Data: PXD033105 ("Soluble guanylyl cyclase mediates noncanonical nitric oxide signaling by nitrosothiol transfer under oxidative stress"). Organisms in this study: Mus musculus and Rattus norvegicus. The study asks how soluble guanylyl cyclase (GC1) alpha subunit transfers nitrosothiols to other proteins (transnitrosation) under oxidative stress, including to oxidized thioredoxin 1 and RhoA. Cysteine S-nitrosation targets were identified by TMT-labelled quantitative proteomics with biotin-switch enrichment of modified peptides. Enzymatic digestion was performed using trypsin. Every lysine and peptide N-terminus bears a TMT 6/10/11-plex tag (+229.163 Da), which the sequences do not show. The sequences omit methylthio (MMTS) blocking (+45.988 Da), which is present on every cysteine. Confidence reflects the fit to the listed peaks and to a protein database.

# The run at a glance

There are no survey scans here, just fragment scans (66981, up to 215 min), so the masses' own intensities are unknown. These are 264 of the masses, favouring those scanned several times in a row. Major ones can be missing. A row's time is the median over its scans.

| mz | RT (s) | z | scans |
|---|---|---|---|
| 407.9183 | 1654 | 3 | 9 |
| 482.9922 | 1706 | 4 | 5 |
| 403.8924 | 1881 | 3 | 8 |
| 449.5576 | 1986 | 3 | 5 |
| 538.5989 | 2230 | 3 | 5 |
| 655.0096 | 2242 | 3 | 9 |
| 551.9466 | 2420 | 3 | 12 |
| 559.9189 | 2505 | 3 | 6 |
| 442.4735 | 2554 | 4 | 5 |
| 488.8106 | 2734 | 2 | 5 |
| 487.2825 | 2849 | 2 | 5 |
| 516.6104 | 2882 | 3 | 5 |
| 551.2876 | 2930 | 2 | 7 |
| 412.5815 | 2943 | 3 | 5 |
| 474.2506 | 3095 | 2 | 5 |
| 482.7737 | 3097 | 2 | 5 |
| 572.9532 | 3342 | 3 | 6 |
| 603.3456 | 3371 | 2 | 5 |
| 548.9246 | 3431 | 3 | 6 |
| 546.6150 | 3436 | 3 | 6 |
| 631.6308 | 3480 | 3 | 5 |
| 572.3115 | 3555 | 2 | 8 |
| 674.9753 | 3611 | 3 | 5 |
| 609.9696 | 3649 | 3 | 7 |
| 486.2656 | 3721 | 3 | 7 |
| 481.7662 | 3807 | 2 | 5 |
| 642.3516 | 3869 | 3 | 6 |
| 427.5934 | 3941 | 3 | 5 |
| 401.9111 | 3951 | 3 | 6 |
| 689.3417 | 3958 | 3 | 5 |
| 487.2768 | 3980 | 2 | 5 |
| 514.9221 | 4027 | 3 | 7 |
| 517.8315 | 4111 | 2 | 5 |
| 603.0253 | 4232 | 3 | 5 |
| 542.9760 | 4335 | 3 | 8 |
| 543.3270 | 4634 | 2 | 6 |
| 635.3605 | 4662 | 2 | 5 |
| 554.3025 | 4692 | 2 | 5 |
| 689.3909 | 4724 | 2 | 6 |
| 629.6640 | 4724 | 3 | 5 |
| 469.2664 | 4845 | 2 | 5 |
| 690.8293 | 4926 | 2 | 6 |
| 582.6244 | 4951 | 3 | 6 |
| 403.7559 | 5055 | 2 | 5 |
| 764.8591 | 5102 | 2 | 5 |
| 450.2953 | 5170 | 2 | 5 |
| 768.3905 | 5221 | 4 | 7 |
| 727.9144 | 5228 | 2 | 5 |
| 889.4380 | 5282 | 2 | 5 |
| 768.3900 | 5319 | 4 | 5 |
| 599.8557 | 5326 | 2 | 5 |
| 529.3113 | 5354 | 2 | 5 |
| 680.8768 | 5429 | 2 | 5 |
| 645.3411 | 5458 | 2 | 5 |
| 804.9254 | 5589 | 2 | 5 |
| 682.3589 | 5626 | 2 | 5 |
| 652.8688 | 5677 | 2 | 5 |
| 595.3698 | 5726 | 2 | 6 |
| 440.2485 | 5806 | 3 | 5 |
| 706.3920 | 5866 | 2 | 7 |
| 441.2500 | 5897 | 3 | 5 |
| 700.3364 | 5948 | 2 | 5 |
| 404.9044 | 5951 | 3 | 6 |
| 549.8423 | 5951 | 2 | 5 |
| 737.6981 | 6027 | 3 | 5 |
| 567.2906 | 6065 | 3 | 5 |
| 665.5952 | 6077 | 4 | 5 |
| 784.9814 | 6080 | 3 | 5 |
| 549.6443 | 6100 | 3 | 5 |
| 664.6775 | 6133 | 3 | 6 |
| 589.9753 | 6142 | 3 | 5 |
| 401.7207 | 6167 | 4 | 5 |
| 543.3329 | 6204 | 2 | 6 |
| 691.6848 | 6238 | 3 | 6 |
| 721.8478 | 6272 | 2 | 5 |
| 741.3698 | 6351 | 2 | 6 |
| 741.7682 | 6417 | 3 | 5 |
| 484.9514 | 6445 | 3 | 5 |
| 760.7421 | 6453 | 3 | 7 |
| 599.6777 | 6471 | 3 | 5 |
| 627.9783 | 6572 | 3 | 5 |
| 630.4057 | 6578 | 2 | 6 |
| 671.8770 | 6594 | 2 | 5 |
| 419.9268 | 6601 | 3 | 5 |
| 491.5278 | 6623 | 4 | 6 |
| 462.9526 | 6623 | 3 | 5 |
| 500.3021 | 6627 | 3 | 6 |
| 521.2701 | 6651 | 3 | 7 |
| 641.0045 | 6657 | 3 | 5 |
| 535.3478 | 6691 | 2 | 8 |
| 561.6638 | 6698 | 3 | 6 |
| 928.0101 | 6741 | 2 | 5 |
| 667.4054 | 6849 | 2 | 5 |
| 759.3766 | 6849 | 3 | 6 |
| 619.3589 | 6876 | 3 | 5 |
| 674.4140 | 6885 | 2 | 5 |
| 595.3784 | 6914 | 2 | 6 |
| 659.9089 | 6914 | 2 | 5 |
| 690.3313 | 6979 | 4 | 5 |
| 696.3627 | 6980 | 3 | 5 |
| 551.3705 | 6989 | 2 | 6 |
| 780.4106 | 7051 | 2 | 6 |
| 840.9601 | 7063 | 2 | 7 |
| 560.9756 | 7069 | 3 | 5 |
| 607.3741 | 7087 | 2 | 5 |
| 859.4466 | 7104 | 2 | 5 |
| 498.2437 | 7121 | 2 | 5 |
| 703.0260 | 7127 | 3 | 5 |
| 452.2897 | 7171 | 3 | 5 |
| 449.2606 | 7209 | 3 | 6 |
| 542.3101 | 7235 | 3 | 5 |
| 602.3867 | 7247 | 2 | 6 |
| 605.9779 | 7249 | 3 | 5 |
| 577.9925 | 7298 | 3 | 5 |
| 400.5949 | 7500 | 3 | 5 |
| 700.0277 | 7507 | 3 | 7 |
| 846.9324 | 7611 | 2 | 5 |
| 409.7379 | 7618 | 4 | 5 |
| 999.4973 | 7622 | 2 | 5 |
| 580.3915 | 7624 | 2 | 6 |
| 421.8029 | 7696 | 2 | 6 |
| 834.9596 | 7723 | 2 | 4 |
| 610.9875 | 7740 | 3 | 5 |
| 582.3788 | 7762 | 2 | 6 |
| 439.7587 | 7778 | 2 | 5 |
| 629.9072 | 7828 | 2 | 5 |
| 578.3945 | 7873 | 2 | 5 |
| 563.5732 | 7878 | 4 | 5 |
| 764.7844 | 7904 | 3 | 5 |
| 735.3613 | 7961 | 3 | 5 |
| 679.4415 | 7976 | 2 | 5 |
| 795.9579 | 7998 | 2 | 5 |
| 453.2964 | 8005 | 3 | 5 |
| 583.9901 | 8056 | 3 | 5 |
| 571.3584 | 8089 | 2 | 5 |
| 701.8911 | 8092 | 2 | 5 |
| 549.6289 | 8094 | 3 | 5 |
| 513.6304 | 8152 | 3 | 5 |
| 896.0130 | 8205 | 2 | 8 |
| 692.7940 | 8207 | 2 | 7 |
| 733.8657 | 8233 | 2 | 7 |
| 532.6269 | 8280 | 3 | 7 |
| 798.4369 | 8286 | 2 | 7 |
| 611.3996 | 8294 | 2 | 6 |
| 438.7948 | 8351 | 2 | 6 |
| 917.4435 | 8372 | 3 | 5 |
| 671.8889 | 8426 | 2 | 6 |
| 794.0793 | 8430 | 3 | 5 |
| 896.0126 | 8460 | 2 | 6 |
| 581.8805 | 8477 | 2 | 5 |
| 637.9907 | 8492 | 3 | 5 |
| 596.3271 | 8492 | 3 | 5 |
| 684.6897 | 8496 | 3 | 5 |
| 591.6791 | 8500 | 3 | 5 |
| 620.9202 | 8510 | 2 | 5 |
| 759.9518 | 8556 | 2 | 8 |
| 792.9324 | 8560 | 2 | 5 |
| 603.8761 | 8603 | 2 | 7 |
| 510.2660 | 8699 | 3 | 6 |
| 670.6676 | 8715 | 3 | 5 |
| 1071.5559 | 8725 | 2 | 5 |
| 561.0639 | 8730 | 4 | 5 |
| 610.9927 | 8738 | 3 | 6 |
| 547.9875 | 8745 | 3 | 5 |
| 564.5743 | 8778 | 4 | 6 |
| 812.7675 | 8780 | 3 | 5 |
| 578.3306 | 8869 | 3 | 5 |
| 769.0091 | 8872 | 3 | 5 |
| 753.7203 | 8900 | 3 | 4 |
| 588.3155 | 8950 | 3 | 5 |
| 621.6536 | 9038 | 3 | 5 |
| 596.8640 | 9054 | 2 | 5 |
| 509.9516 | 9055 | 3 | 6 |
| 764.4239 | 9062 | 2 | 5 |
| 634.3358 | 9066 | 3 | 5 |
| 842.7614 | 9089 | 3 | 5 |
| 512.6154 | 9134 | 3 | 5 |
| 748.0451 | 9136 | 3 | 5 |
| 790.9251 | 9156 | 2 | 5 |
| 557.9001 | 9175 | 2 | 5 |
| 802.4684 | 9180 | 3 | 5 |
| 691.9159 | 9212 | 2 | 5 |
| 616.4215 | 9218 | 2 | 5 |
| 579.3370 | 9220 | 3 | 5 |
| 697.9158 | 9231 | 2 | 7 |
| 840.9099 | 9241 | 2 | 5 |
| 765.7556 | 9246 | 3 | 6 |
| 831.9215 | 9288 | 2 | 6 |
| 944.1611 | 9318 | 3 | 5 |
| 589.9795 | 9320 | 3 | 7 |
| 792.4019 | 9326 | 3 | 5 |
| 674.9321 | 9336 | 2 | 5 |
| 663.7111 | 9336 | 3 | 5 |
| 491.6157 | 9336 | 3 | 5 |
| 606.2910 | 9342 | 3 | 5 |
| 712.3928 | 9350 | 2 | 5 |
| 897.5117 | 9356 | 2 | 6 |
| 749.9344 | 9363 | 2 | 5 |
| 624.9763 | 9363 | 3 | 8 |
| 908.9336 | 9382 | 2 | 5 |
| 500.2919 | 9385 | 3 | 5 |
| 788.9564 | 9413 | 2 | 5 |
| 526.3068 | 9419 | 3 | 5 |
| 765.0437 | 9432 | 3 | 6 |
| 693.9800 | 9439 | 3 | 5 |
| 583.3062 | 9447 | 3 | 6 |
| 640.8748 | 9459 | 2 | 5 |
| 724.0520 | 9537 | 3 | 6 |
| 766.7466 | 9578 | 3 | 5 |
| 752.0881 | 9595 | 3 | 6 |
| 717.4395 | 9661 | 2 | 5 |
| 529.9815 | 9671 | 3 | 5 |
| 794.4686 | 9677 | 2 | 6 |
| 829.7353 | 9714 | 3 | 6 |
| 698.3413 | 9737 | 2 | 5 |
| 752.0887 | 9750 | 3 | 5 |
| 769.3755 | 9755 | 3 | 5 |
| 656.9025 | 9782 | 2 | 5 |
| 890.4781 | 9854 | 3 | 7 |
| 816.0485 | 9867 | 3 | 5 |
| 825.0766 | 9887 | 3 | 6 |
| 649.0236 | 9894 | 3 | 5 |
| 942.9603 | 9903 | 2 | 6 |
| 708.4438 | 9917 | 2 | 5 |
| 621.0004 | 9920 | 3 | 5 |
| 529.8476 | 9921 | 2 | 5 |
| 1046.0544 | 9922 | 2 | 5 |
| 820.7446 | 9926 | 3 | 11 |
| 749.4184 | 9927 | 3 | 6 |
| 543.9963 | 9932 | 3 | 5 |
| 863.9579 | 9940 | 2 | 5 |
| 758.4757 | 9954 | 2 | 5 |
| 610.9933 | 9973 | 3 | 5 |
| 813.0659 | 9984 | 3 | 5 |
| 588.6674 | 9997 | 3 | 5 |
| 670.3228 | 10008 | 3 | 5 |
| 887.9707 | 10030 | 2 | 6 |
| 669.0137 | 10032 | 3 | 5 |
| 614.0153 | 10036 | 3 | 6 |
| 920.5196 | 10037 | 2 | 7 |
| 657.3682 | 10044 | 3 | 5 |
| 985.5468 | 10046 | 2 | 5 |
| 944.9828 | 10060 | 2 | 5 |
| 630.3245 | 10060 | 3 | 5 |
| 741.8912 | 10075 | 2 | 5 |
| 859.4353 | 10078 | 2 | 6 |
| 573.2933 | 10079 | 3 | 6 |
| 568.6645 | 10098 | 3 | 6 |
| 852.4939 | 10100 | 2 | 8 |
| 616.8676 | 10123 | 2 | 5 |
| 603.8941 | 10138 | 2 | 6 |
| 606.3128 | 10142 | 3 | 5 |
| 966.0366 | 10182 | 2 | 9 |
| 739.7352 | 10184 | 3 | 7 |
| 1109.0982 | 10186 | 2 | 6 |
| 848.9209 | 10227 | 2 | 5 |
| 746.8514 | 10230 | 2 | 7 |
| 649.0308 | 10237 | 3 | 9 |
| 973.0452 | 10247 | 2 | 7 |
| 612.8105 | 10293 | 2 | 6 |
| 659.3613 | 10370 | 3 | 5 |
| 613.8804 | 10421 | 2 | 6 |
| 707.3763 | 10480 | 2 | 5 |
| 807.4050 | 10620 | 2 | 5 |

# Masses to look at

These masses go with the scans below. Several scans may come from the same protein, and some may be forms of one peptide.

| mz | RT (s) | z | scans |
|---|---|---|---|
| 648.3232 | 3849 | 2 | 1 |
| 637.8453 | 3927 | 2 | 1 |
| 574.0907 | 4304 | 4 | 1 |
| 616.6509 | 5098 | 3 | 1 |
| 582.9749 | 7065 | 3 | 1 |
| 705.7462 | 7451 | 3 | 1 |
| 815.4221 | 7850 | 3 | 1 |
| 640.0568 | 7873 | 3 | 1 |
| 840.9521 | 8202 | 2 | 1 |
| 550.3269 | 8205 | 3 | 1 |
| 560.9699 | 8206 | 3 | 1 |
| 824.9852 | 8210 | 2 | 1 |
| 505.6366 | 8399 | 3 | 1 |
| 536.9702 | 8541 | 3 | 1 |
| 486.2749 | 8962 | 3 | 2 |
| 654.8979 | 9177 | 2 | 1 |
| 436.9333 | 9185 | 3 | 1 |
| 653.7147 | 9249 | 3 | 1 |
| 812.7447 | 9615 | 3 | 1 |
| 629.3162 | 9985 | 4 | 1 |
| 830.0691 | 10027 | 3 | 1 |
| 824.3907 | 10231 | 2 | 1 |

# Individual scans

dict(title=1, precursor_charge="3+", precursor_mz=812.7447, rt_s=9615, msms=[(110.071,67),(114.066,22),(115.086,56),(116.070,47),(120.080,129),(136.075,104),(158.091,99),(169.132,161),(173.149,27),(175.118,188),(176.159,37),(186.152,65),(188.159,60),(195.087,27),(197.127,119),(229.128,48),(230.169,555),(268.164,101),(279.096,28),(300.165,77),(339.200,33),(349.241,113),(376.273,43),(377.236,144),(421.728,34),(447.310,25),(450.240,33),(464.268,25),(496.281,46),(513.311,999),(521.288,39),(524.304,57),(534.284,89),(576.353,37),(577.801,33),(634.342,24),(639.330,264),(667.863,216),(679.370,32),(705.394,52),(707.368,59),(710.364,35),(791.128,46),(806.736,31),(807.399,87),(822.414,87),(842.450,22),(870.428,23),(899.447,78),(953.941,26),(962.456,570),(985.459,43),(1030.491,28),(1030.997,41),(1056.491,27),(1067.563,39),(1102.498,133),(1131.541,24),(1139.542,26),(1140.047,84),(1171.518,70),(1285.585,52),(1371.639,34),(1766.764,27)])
Peak assignments:
120.080	Imm-F
136.075	Imm-Y
158.091	y1-17
169.132	int. PV-28
175.118	y1
197.127	int. PV
229.128	y2-17
230.169	intact tag
268.164	int. PVA
279.096	int. YD
300.165	y3-17
339.200	int. PVAA
349.241	a1
377.236	b1
496.281	y5-17
513.311	y5
524.304	b2
639.330	b3
667.863	y10^2+
710.364	b4
806.736	prec-18^3+
899.447	y14^2+
953.941	b12-17^2+
962.456	b12^2+
1030.491	y16^2+
1030.997	y16^2+ isotope
1102.498	b7
Candidate: FFDANYDGKEYDPVAAR
Match probability: 90%
Source protein: Microtubule-associated protein RP/EB family member 1 (Mapre1, Q66HR2, Rattus norvegicus)
Likely co-fragmented peptide: FSGWYDADLSPAGHEEAK, 3+, precursor 813.40. Ions: y1 376.273, y2 447.310, b2 464.268, b3 521.288, y3 576.353, y4 705.394, b4 707.368, y5 842.450, b5 870.428, b6 985.459, b7 1056.491, y8 1067.563, b8 1171.518, b10 1371.639

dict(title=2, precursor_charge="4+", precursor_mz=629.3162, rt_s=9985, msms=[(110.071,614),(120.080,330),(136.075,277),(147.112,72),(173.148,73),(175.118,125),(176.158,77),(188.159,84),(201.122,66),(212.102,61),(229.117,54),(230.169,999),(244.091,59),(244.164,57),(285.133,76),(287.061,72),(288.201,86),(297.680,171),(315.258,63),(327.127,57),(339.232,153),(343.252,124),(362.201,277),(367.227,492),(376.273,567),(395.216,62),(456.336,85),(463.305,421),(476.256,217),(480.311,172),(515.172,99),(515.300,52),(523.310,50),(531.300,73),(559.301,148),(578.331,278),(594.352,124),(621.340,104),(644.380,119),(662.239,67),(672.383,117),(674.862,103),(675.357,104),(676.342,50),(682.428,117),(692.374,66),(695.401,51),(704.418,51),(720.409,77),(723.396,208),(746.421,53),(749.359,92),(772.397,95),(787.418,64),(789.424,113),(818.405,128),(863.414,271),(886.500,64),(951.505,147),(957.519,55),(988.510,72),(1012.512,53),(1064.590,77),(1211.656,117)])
Peak assignments:
110.071	Imm-H
120.080	Imm-F
201.122	int. ID-28
212.102	int. PN
229.117	int. ID
230.169	intact tag
244.091	int. NE
285.133	int. FH
287.061	int. HC
297.680	b3^2+
327.127	int. DPN
339.232	a1
362.201	b4^2+
367.227	b1
376.273	y1
395.216	y5^2+
463.305	y2
476.256	b6^2+
480.311	b2
515.172	int. HCID
578.331	y3
594.352	b3
674.862	b9^2+
692.374	y4
695.401	a4
723.396	b4
749.359	b10^2+
772.397	y5-17
789.424	y5
863.414	b12^2+
951.505	b6
1064.590	b7
1211.656	b8
Candidate: HLNEIDLFHCIDPNDSK
Match probability: 99%
Source protein: Prostaglandin E synthase 3 (Ptges3, P83868, Rattus norvegicus)

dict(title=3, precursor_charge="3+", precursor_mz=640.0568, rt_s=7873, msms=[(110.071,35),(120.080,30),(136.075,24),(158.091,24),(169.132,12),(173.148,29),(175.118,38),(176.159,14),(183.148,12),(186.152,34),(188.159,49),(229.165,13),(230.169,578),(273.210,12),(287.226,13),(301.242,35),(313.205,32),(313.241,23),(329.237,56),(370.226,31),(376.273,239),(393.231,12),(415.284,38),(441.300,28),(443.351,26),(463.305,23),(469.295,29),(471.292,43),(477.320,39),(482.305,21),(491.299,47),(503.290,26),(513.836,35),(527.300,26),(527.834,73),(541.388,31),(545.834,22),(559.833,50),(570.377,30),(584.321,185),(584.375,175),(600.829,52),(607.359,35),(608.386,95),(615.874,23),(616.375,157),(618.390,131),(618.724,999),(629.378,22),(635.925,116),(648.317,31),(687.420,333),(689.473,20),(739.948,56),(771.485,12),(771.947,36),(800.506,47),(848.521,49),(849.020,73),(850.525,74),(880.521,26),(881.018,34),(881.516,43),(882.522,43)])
Peak assignments:
230.169	intact tag
370.226	b2-64
376.273	y1
469.295	b3-64
491.299	y2
503.290	b5^2+
559.833	b6^2+
584.321	b4-64
616.375	b7^2+
618.724	prec-64^3+
629.378	int. GVDK
635.925	y7^2+
648.317	b4
687.420	y4
771.485	y10^2+
771.947	b10^2+
800.506	y5
Candidate: M(+15.99)GVDKIIPVDK
Match probability: 99%
Source protein: Microtubule-associated protein RP/EB family member 1 (Mapre1, Q66HR2, Rattus norvegicus)

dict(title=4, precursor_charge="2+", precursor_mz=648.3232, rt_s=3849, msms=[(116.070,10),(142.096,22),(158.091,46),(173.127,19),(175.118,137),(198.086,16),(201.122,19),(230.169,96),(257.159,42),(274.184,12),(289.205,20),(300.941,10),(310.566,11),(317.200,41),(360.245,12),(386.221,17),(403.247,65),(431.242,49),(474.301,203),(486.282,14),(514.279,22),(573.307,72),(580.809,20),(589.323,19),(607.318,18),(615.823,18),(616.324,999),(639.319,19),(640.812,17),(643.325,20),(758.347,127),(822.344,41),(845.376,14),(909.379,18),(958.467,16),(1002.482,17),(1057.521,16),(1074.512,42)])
Peak assignments:
158.091	y1-17
175.118	y1
230.169	intact tag
257.159	y2-17
274.184	y2
289.205	a1
317.200	b1
403.247	a2
431.242	b2
474.301	y4
514.279	b3-64
589.323	y5
616.324	prec-64^2+
639.319	prec-18^2+
643.325	b4-64
758.347	b5-64
822.344	b5
845.376	b6-64
909.379	b6
958.467	b7-64
Candidate: SNM(+15.99)EDSIVR
Match probability: 99%
Source protein: Cullin-5 (Cul5, Q9JJ31, Rattus norvegicus)

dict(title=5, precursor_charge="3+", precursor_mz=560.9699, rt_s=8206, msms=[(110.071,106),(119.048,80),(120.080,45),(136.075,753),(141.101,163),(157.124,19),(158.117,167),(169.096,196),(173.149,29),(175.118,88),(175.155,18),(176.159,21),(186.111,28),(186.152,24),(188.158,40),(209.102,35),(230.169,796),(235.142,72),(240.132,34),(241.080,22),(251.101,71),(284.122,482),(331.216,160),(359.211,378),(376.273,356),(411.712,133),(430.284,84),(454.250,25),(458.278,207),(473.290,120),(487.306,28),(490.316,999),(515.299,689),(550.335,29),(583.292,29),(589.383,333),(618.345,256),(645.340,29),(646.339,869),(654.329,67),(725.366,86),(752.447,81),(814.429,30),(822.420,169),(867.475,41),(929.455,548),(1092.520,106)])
Peak assignments:
136.075	Imm-Y
141.101	int. PA-28
169.096	int. PA
230.169	intact tag
284.122	int. PAD
331.216	a1
359.211	b1
376.273	y1
430.284	a2
458.278	b2
473.290	y2-17
487.306	a3
490.316	y2
515.299	b3
589.383	y3
618.345	a4
646.339	b4
752.447	y4
814.429	b6
867.475	y5
929.455	b7
1092.520	b8
Candidate: EVGMPADYVNK
Match probability: 99%
Source protein: Cullin-5 (Cul5, Q9JJ31, Rattus norvegicus)

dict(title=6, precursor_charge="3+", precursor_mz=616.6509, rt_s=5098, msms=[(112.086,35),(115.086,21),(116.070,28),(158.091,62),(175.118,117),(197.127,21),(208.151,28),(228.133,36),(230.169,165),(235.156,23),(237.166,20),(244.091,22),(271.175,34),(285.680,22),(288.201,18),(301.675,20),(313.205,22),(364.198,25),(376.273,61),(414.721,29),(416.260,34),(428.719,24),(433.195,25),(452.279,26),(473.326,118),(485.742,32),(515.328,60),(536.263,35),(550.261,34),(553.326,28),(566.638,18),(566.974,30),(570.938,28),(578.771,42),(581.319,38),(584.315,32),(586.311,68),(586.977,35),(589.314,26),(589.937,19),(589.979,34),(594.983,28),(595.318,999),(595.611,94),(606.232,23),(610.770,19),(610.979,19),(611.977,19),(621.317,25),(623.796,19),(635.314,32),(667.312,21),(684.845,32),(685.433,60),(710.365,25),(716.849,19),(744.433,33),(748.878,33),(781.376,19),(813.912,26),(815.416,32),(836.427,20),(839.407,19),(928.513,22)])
Peak assignments:
112.086	Imm-R-17
158.091	y1-17
175.118	y1
230.169	intact tag
271.175	y2-17
288.201	y2
416.260	y3
515.328	y4
595.318	prec-64^3+
610.770	b8^2+
610.979	prec-17^3+
667.312	b9^2+
685.433	y6
716.849	b10^2+
928.513	y8
Candidate: M(+15.99)REEENEGIVQLR
Match probability: 90%
Source protein: Cullin-5 (Cul5, Q9JJ31, Rattus norvegicus)

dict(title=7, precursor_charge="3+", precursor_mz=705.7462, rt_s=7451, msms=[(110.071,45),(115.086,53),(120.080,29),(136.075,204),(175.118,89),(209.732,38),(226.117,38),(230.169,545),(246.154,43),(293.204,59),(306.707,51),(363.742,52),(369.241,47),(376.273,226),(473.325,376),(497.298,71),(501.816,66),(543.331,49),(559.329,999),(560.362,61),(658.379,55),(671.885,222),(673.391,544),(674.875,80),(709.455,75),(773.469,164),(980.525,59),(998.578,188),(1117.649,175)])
Peak assignments:
136.075	Imm-Y
226.117	int. PQ
230.169	intact tag
363.742	b4^2+
376.273	y1
473.325	y2
497.298	b2-17
501.816	b6^2+
543.331	y3-17
559.329	b7^2+
560.362	y3
671.885	b9^2+
709.455	b4-17
773.469	y5
998.578	y7
1117.649	b7
Candidate: RQVLLYDPQVNSPK
Match probability: 99%
Source protein: Cullin-5 (Cul5, Q9JJ31, Rattus norvegicus)

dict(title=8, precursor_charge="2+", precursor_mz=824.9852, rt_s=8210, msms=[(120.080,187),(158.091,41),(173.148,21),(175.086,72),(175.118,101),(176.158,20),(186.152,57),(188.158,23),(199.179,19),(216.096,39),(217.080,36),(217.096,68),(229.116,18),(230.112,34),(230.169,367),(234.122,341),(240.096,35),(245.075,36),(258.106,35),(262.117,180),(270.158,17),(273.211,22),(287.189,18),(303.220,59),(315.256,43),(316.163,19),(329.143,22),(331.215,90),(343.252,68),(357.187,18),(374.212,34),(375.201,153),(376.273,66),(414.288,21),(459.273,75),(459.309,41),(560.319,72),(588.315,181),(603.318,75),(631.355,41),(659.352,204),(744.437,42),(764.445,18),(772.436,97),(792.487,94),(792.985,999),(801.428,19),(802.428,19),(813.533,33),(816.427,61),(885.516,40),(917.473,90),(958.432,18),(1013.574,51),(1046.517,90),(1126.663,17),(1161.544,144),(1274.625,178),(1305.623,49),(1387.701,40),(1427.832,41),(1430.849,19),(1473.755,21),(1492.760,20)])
Peak assignments:
230.169	intact tag
303.220	a1
331.215	b1
376.273	y1
459.273	b2
459.309	y2-64
560.319	a3
588.315	b3
631.355	a4
659.352	b4
744.437	a5
764.445	y4
772.436	b5
792.985	prec-64^2+
813.533	y5-64
885.516	b6
1013.574	b7
1126.663	b8
Candidate: TQEAIIQIM(+15.99)K
Match probability: 99%
Source protein: Cullin-5 (Cul5, Q9JJ31, Rattus norvegicus)

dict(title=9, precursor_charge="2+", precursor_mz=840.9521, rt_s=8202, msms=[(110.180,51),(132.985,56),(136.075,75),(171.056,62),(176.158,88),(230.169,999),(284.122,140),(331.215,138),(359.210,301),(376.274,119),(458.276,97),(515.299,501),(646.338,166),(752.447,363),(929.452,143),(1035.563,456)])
Same neutral mass as scan 5, at another charge and at about the same time. Shared peaks include scan 5's b1, b2, b3, b4, b7, y1 and y4.
Peak assignments:
136.075	Imm-Y
230.169	intact tag
284.122	int. PAD
331.215	a1
359.210	b1
376.274	y1
458.276	b2
515.299	b3
646.338	b4
752.447	y4
929.452	b7
1035.563	y7
Candidate: EVGMPADYVNK
Match probability: 99%
Source protein: Cullin-5 (Cul5, Q9JJ31, Rattus norvegicus)

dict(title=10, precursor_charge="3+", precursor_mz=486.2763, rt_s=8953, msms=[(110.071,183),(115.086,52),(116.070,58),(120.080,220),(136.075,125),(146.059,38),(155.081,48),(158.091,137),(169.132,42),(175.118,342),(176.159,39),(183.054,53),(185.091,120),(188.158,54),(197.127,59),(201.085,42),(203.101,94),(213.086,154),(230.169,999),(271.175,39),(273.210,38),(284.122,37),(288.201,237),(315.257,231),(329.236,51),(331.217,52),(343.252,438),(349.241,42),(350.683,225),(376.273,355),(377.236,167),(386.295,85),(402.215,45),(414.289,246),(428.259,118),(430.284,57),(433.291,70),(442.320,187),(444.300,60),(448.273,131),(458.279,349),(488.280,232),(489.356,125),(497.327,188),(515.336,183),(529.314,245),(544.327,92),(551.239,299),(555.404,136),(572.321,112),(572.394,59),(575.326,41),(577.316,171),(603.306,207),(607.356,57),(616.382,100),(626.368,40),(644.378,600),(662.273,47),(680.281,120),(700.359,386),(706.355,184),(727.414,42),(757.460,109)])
Peak assignments:
158.091	y1-17
175.118	y1
230.169	intact tag
271.175	y2-17
284.122	int. PDA
288.201	y2
315.257	a1
343.252	b1
350.683	y6^2+
386.295	a2
414.289	b2
488.280	y4
497.327	b3-18
515.336	b3
603.306	y5
616.382	a4
626.368	b4-18
644.378	b4
700.359	y6
757.460	b5
Candidate: LATELPDAELR
Match probability: 99%
Source protein: Cullin-5 (Cul5, Q9JJ31, Rattus norvegicus)

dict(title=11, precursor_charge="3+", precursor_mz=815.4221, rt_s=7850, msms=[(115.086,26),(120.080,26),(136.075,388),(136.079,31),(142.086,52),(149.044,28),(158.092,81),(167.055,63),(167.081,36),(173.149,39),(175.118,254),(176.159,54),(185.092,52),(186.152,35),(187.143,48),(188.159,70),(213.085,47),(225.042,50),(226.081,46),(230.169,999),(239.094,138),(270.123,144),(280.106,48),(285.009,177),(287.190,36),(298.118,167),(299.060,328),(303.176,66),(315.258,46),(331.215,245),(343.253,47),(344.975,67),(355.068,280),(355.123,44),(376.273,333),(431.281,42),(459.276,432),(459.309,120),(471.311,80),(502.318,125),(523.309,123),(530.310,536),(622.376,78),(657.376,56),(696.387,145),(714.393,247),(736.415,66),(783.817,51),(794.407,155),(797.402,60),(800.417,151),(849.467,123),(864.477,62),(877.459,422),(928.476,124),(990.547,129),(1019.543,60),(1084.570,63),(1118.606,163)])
Peak assignments:
136.075	Imm-Y
167.081	int. PS-18
185.092	int. PS
230.169	intact tag
331.215	b1
376.273	y1
431.281	a2
459.276	b2
459.309	y2-64
502.318	a3
523.309	y2
530.310	b3
622.376	y3-64
696.387	b5-18
714.393	b5
736.415	y4-64
800.417	y4
849.467	a6
864.477	y5-64
877.459	b6
928.476	y5
990.547	b7
1084.570	y7
1118.606	b8
Candidate: TQAPSYLQQNGVQNYM(+15.99)K
Match probability: 99%
Source protein: Cullin-5 (Cul5, Q9JJ31, Rattus norvegicus)

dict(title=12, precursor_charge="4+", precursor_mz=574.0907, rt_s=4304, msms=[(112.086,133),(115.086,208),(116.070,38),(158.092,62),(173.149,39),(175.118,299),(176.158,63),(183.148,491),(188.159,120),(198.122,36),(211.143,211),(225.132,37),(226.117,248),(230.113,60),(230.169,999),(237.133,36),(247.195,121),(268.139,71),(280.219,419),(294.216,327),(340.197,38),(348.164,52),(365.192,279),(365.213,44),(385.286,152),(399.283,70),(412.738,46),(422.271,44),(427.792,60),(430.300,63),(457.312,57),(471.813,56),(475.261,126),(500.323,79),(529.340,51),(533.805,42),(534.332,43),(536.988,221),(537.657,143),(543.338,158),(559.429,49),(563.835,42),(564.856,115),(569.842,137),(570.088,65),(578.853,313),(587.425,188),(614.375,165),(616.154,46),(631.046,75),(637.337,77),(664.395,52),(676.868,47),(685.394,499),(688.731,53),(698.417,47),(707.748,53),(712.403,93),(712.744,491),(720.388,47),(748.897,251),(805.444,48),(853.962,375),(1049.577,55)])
Peak assignments:
112.086	Imm-R-17
158.092	y1-17
175.118	y1
230.113	int. SAA
230.169	intact tag
294.216	b1^2+
399.283	b3^2+
412.738	y7-17^2+
427.792	b4^2+
475.261	y4
533.805	y9^2+
534.332	b7-18^2+
536.988	b12^3+
543.338	b7^2+
559.429	a1
578.853	b8^2+
587.425	b1
614.375	b9^2+
664.395	b16^3+
676.868	y13^2+
685.394	y6
720.388	y14^2+
748.897	y15^2+
805.444	y16^2+
853.962	y17^2+
1049.577	y9-17
Candidate: KPLGSGSAAPQRPIATQR
Match probability: 99%
Source protein: Microtubule-associated protein RP/EB family member 1 (Mapre1, Q66HR2, Rattus norvegicus)

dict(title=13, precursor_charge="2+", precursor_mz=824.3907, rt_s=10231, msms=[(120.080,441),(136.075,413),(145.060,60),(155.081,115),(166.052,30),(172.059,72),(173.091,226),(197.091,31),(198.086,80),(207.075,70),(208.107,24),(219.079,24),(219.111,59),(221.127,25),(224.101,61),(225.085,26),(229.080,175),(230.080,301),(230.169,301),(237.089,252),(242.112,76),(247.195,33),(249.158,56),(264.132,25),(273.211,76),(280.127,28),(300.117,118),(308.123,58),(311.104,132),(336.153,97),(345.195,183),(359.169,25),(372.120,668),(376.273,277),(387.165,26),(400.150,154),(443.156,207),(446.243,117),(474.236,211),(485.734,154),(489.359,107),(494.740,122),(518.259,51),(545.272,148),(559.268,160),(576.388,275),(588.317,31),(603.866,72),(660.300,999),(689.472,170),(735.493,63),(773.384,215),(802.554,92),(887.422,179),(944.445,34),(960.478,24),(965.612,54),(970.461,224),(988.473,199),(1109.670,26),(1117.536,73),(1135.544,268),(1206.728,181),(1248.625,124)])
Peak assignments:
120.080	Imm-F
136.075	Imm-Y
173.091	y2-64
219.079	y2-18
230.169	intact tag
237.089	y2
311.104	int. YM(+15.99)
336.153	y3-64
345.195	b1
400.150	y3
446.243	a2
474.236	b2
545.272	b3
660.300	b4
773.384	b5
887.422	b6
960.478	a7
970.461	b7-18
988.473	b7
1117.536	b8-18
1135.544	b8
1248.625	b9
Candidate: DEADINTFIYM(+15.99)A
Match probability: 99%
Source protein: Cullin-5 (Cul5, Q9JJ31, Rattus norvegicus)

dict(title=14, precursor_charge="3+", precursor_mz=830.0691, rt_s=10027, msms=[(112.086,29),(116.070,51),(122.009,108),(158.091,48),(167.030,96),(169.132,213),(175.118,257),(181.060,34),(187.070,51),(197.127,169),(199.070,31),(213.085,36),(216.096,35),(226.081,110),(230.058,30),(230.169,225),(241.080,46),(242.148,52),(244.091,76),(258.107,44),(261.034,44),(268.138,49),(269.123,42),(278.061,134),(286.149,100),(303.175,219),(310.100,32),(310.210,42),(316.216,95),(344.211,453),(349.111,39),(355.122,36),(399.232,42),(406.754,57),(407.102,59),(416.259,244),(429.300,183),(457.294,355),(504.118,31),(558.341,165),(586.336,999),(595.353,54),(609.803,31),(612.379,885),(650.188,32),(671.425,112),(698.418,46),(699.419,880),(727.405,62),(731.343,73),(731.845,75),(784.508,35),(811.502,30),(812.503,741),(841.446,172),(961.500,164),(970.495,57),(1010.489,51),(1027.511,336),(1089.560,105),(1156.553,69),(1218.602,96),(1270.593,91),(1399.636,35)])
Peak assignments:
112.086	Imm-R-17
158.091	y1-17
169.132	int. PV-28
175.118	y1
187.070	int. EG
197.127	int. PV
213.085	int. DP
216.096	int. EN-28
226.081	int. EN-18
230.169	intact tag
242.148	int. LQ
244.091	int. EN
258.107	int. QE
278.061	int. CQ
286.149	y2-17
303.175	y2
310.210	int. PVL
316.216	a1
344.211	b1
399.232	y3-17
407.102	int. CQE
416.259	y3
429.300	a2
457.294	b2
558.341	a3
586.336	b3
595.353	y5-17
612.379	y5
671.425	a4
699.419	b4
727.405	y6
784.508	a5
812.503	b5
841.446	y7
961.500	b6
970.495	y8
1010.489	y9-17
1027.511	y9
1089.560	b7
1156.553	y10
1218.602	b8
1270.593	y11
1399.636	y12
Candidate: NIELICQENEGENDPVLQR
Match probability: 99%
Source protein: Microtubule-associated protein RP/EB family member 1 (Mapre1, Q66HR2, Rattus norvegicus)

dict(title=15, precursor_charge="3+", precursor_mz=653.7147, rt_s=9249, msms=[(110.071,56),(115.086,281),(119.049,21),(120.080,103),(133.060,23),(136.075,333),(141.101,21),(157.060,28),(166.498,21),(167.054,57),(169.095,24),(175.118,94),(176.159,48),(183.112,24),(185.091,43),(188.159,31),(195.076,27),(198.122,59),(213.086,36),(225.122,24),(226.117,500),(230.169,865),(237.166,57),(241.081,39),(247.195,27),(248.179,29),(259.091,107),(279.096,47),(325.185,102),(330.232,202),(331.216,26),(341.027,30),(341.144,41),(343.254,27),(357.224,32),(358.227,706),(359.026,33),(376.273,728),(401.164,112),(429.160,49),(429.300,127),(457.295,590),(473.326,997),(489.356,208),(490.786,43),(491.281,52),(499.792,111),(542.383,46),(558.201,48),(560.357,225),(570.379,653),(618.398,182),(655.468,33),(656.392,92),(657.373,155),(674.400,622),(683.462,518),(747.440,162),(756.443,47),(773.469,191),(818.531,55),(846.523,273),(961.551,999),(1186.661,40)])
Against scan 7, this peptide measures about 156.09 Da lighter. Recurring here: scan 7's y1, y2, y3 and y5. Shifted by that mass: that scan's b7 to 961.551 (b6 here).
Peak assignments:
136.075	Imm-Y
185.091	int. SP
198.122	int. PQ-28
213.086	int. DP
226.117	int. PQ
230.169	intact tag
237.166	y2^2+
279.096	int. YD
325.185	int. PQV
330.232	a1
341.144	int. DPQ
358.227	b1
376.273	y1
429.300	a2
457.295	b2
473.326	y2
490.786	y7-18^2+
491.281	y7-17^2+
499.792	y7^2+
542.383	a3
560.357	y3
570.379	b3
655.468	a4
656.392	y4-18
657.373	y4-17
674.400	y4
683.462	b4
756.443	y5-17
773.469	y5
818.531	a5
846.523	b5
961.551	b6
1186.661	b8
Candidate: QVLLYDPQVNSPK
Match probability: 99%
Source protein: Cullin-5 (Cul5, Q9JJ31, Rattus norvegicus)

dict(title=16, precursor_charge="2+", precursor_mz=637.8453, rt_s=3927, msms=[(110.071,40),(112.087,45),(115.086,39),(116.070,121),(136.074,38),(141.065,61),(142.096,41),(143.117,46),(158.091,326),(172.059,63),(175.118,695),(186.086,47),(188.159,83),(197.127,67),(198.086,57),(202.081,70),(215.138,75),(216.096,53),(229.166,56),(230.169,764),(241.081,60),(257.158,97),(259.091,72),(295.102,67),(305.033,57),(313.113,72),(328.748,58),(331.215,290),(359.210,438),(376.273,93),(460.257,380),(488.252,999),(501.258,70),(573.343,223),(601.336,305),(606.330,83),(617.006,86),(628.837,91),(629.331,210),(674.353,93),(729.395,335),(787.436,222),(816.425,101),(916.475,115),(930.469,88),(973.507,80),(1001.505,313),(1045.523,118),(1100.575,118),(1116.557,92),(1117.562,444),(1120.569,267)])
Peak assignments:
112.087	Imm-R-17
158.091	y1-17
175.118	y1
186.086	int. NA
198.086	int. QS-18
202.081	int. SN
216.096	int. QS
230.169	intact tag
257.158	y2-17
331.215	a1
359.210	b1
460.257	a2
488.252	b2
573.343	a3
601.336	b3
628.837	prec-18^2+
629.331	prec-17^2+
674.353	y6
729.395	b4
787.436	y7
816.425	b5
916.475	y8
930.469	b6
973.507	a7
1001.505	b7
1100.575	b8
Candidate: EEIQSNAVR
Match probability: 99%
Source protein: Xin actin-binding repeat-containing protein 1 (Xirp1, O70373, Mus musculus)

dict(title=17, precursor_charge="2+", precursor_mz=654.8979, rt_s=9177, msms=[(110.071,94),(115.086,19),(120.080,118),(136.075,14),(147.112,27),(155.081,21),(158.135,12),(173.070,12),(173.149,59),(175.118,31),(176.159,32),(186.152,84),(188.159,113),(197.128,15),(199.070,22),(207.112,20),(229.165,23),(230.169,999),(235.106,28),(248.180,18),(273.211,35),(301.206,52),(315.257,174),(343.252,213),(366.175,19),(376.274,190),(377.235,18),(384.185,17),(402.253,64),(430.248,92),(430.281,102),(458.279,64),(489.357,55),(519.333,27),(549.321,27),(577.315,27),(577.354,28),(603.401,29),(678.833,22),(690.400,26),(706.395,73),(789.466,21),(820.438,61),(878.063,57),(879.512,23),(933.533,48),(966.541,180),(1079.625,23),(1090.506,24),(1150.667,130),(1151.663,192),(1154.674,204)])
Peak assignments:
120.080	Imm-F
230.169	intact tag
315.257	a1
343.252	b1
376.274	y1
430.281	b2
489.357	y2
577.354	b3
603.401	y3
706.395	b4
820.438	b5
879.512	y5
933.533	b6
966.541	y6
Candidate: ISFENLK
Match probability: 99%
Source protein: Cullin-5 (Cul5, Q9JJ31, Rattus norvegicus)

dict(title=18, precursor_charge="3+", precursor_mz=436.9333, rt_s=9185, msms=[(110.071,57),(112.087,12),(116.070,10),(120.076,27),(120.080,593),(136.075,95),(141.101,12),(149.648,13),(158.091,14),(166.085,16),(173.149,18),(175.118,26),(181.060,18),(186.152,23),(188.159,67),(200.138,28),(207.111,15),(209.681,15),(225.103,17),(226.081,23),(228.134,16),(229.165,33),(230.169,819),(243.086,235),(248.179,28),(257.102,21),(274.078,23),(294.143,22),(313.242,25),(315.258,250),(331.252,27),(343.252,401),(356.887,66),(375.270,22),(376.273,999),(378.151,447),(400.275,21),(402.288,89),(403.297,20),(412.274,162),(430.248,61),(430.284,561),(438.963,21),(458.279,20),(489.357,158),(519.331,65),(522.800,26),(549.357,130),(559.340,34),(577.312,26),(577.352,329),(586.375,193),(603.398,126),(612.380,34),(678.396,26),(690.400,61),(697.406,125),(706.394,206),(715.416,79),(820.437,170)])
The same neutral mass as scan 17, in a different charge state and at about the same time. Shared peaks include scan 17's b1, b2, b3, b4, b5, y1, y2 and y3.
Peak assignments:
120.080	Imm-F
200.138	int. NL-28
228.134	int. NL
230.169	intact tag
315.258	a1
343.252	b1
376.273	y1
402.288	a2
412.274	b2-18
430.284	b2
489.357	y2
549.357	a3
559.340	b3-18
577.352	b3
586.375	y3-17
603.398	y3
678.396	a4
706.394	b4
715.416	y4-17
820.437	b5
Candidate: ISFENLK
Match probability: 99%
Source protein: Cullin-5 (Cul5, Q9JJ31, Rattus norvegicus)

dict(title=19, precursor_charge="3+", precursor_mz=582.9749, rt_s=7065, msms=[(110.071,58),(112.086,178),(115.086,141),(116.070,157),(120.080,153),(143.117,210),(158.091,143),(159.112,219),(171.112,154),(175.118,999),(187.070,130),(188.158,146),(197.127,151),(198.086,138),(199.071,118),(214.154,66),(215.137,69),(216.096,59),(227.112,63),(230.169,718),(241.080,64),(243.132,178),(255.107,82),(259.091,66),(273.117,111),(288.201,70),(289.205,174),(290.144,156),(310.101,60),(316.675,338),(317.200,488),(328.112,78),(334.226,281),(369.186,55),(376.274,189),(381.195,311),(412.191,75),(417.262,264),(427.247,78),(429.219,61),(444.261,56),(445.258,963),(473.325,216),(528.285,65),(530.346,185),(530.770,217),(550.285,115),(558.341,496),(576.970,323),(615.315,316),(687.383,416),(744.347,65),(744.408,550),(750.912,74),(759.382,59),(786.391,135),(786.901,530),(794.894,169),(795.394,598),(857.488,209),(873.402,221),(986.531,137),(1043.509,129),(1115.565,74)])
Peak assignments:
112.086	Imm-R-17
143.117	int. GL-28
158.091	y1-17
171.112	int. GL
175.118	y1
187.070	int. EG
215.137	int. LE-28
230.169	intact tag
241.080	int. EE-18
243.132	int. LE
259.091	int. EE
273.117	y2-17
289.205	a1
290.144	y2
316.675	y5^2+
317.200	b1
381.195	y6^2+
417.262	a2
427.247	b2-18
429.219	y3-17
445.258	b2
528.285	y4-17
530.346	a3
530.770	y9^2+
558.341	b3
576.970	prec-18^3+
615.315	y5-17
687.383	b4
744.408	b5
786.901	b12^2+
857.488	b6
873.402	y7-17
986.531	b7
1043.509	y9-17
1115.565	b8
Candidate: SQLEGLEESVRDR
Match probability: 99%
Source protein: Plexin-B2 (Plxnb2, B2RXS4, Mus musculus)

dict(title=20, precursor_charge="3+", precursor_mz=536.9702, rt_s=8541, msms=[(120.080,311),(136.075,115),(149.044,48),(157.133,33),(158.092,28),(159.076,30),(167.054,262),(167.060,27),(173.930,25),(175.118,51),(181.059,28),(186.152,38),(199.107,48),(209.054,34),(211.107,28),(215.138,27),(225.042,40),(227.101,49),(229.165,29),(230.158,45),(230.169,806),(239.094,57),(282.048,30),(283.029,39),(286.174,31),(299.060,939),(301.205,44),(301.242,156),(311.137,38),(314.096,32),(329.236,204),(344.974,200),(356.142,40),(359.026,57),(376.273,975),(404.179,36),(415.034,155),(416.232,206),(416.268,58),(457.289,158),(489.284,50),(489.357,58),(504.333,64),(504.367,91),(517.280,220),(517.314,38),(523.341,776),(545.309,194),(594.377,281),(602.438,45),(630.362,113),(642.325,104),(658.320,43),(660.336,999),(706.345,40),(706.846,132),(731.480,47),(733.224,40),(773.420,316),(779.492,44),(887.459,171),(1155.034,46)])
Peak assignments:
120.080	Imm-F
230.169	intact tag
301.242	a1
329.236	b1
376.273	y1
416.268	b2
517.314	a3
523.341	y2
545.309	b3
594.377	y3
642.325	b4-18
660.336	b4
773.420	b5
887.459	b6
Candidate: VSEDLNQAFK
Match probability: 99%
Source protein: Cullin-5 (Cul5, Q9JJ31, Rattus norvegicus)

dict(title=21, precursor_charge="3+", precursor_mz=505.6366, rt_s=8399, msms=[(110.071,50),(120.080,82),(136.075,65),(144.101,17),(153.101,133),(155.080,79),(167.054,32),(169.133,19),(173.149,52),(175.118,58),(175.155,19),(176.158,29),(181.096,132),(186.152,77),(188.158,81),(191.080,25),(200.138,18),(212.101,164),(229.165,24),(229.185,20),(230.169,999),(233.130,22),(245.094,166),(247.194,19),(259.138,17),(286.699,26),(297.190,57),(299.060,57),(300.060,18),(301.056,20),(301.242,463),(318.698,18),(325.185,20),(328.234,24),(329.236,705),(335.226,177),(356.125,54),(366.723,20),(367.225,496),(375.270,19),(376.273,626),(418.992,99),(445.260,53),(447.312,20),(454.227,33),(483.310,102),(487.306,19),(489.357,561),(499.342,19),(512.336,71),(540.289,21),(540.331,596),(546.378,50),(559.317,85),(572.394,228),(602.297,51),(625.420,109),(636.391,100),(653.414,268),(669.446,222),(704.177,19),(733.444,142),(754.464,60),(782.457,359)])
Peak assignments:
155.080	int. PG
212.101	int. PGG
230.169	intact tag
245.094	int. PM(+15.99)
286.699	y3-64^2+
301.242	a1
318.698	y3^2+
325.185	int. PGGI
329.236	b1
335.226	y4-64^2+
367.225	y4^2+
376.273	y1
454.227	int. PGGIE
483.310	b3
489.357	y2
512.336	a4
540.331	b4
572.394	y3-64
625.420	a5
636.391	y3
653.414	b5
669.446	y4-64
733.444	y4
754.464	a6
782.457	b6
Candidate: VPGGIEPM(+15.99)LK
Match probability: 99%
Source protein: Cullin-5 (Cul5, Q9JJ31, Rattus norvegicus)

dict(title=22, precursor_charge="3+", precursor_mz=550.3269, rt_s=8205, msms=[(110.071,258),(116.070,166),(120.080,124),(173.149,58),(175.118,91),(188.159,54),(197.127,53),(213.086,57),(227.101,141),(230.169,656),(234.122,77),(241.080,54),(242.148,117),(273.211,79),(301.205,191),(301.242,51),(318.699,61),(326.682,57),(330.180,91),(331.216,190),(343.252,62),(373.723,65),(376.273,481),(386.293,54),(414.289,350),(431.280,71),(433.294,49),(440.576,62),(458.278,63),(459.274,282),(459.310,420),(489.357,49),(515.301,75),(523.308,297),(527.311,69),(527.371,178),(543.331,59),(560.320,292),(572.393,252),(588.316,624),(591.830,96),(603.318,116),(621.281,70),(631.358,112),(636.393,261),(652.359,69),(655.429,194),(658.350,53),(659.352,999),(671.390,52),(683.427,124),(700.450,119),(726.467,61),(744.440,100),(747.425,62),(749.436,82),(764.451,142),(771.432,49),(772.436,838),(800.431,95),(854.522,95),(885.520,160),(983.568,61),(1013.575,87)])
The same neutral mass as scan 8, at another charge and at about the same time. Shared peaks include that scan's b2, b3, b4, b5, b6, b7, y1 and y4.
Peak assignments:
230.169	intact tag
242.148	int. IQ
318.699	y3^2+
331.216	b1
376.273	y1
431.280	a2
459.274	b2
459.310	y2-64
523.308	y2
560.320	a3
572.393	y3-64
588.316	b3
631.358	a4
636.393	y3
659.352	b4
700.450	y4-64
744.440	a5
747.425	y4-17
764.451	y4
772.436	b5
885.520	b6
1013.575	b7
Candidate: TQEAIIQIM(+15.99)K
Match probability: 99%
Source protein: Cullin-5 (Cul5, Q9JJ31, Rattus norvegicus)

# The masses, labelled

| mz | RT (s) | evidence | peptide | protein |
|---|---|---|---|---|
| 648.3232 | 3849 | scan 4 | SNM(+15.99)EDSIVR | Cul5 |
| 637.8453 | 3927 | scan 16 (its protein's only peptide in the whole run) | EEIQSNAVR | Xirp1 (rests on one peptide) |
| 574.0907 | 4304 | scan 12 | KPLGSGSAAPQRPIATQR | Mapre1 |
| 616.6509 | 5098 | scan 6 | M(+15.99)REEENEGIVQLR | Cul5 |
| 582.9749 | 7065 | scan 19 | SQLEGLEESVRDR | Plxnb2 |
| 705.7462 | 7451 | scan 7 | RQVLLYDPQVNSPK | Cul5 |
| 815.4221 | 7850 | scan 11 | TQAPSYLQQNGVQNYM(+15.99)K | Cul5 |
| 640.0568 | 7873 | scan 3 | M(+15.99)GVDKIIPVDK | Mapre1 |
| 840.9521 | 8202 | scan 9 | EVGMPADYVNK | Cul5 |
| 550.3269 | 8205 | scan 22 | TQEAIIQIM(+15.99)K | Cul5 |
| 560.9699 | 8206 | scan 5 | EVGMPADYVNK | Cul5 |
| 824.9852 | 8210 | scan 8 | TQEAIIQIM(+15.99)K | Cul5 |
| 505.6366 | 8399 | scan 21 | VPGGIEPM(+15.99)LK | Cul5 |
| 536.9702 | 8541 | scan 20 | VSEDLNQAFK | Cul5 |
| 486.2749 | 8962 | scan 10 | LATELPDAELR | Cul5 |
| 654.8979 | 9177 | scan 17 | ISFENLK | Cul5 |
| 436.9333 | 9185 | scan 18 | ISFENLK | Cul5 |
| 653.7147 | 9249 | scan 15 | QVLLYDPQVNSPK | Cul5 |
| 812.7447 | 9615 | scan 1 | FFDANYDGKEYDPVAAR | Mapre1 |
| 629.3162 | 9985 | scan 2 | HLNEIDLFHCIDPNDSK | Ptges3 |
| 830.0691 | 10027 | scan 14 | NIELICQENEGENDPVLQR | Mapre1 |
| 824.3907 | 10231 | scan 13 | DEADINTFIYM(+15.99)A | Cul5 |

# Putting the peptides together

- Scans 1, 3, 12 and 14: 4 peptides of Microtubule-associated protein RP/EB family member 1 (Mapre1, Q66HR2, Rattus norvegicus). These scans cover residues 85-95, 114-130, 151-168 and 223-241 of its 268 residues.
- Scans 4, 5, 6, 7, 8, 9, 10, 11, 13, 15, 17, 18, 20, 21 and 22: 12 peptides of Cullin-5 (Cul5, Q9JJ31, Rattus norvegicus). These scans cover residues 128-136, 216-232, 303-312, 482-492, 502-511, 614-631, 645-658, 699-711, 715-724 and 769-780 of its 780 residues.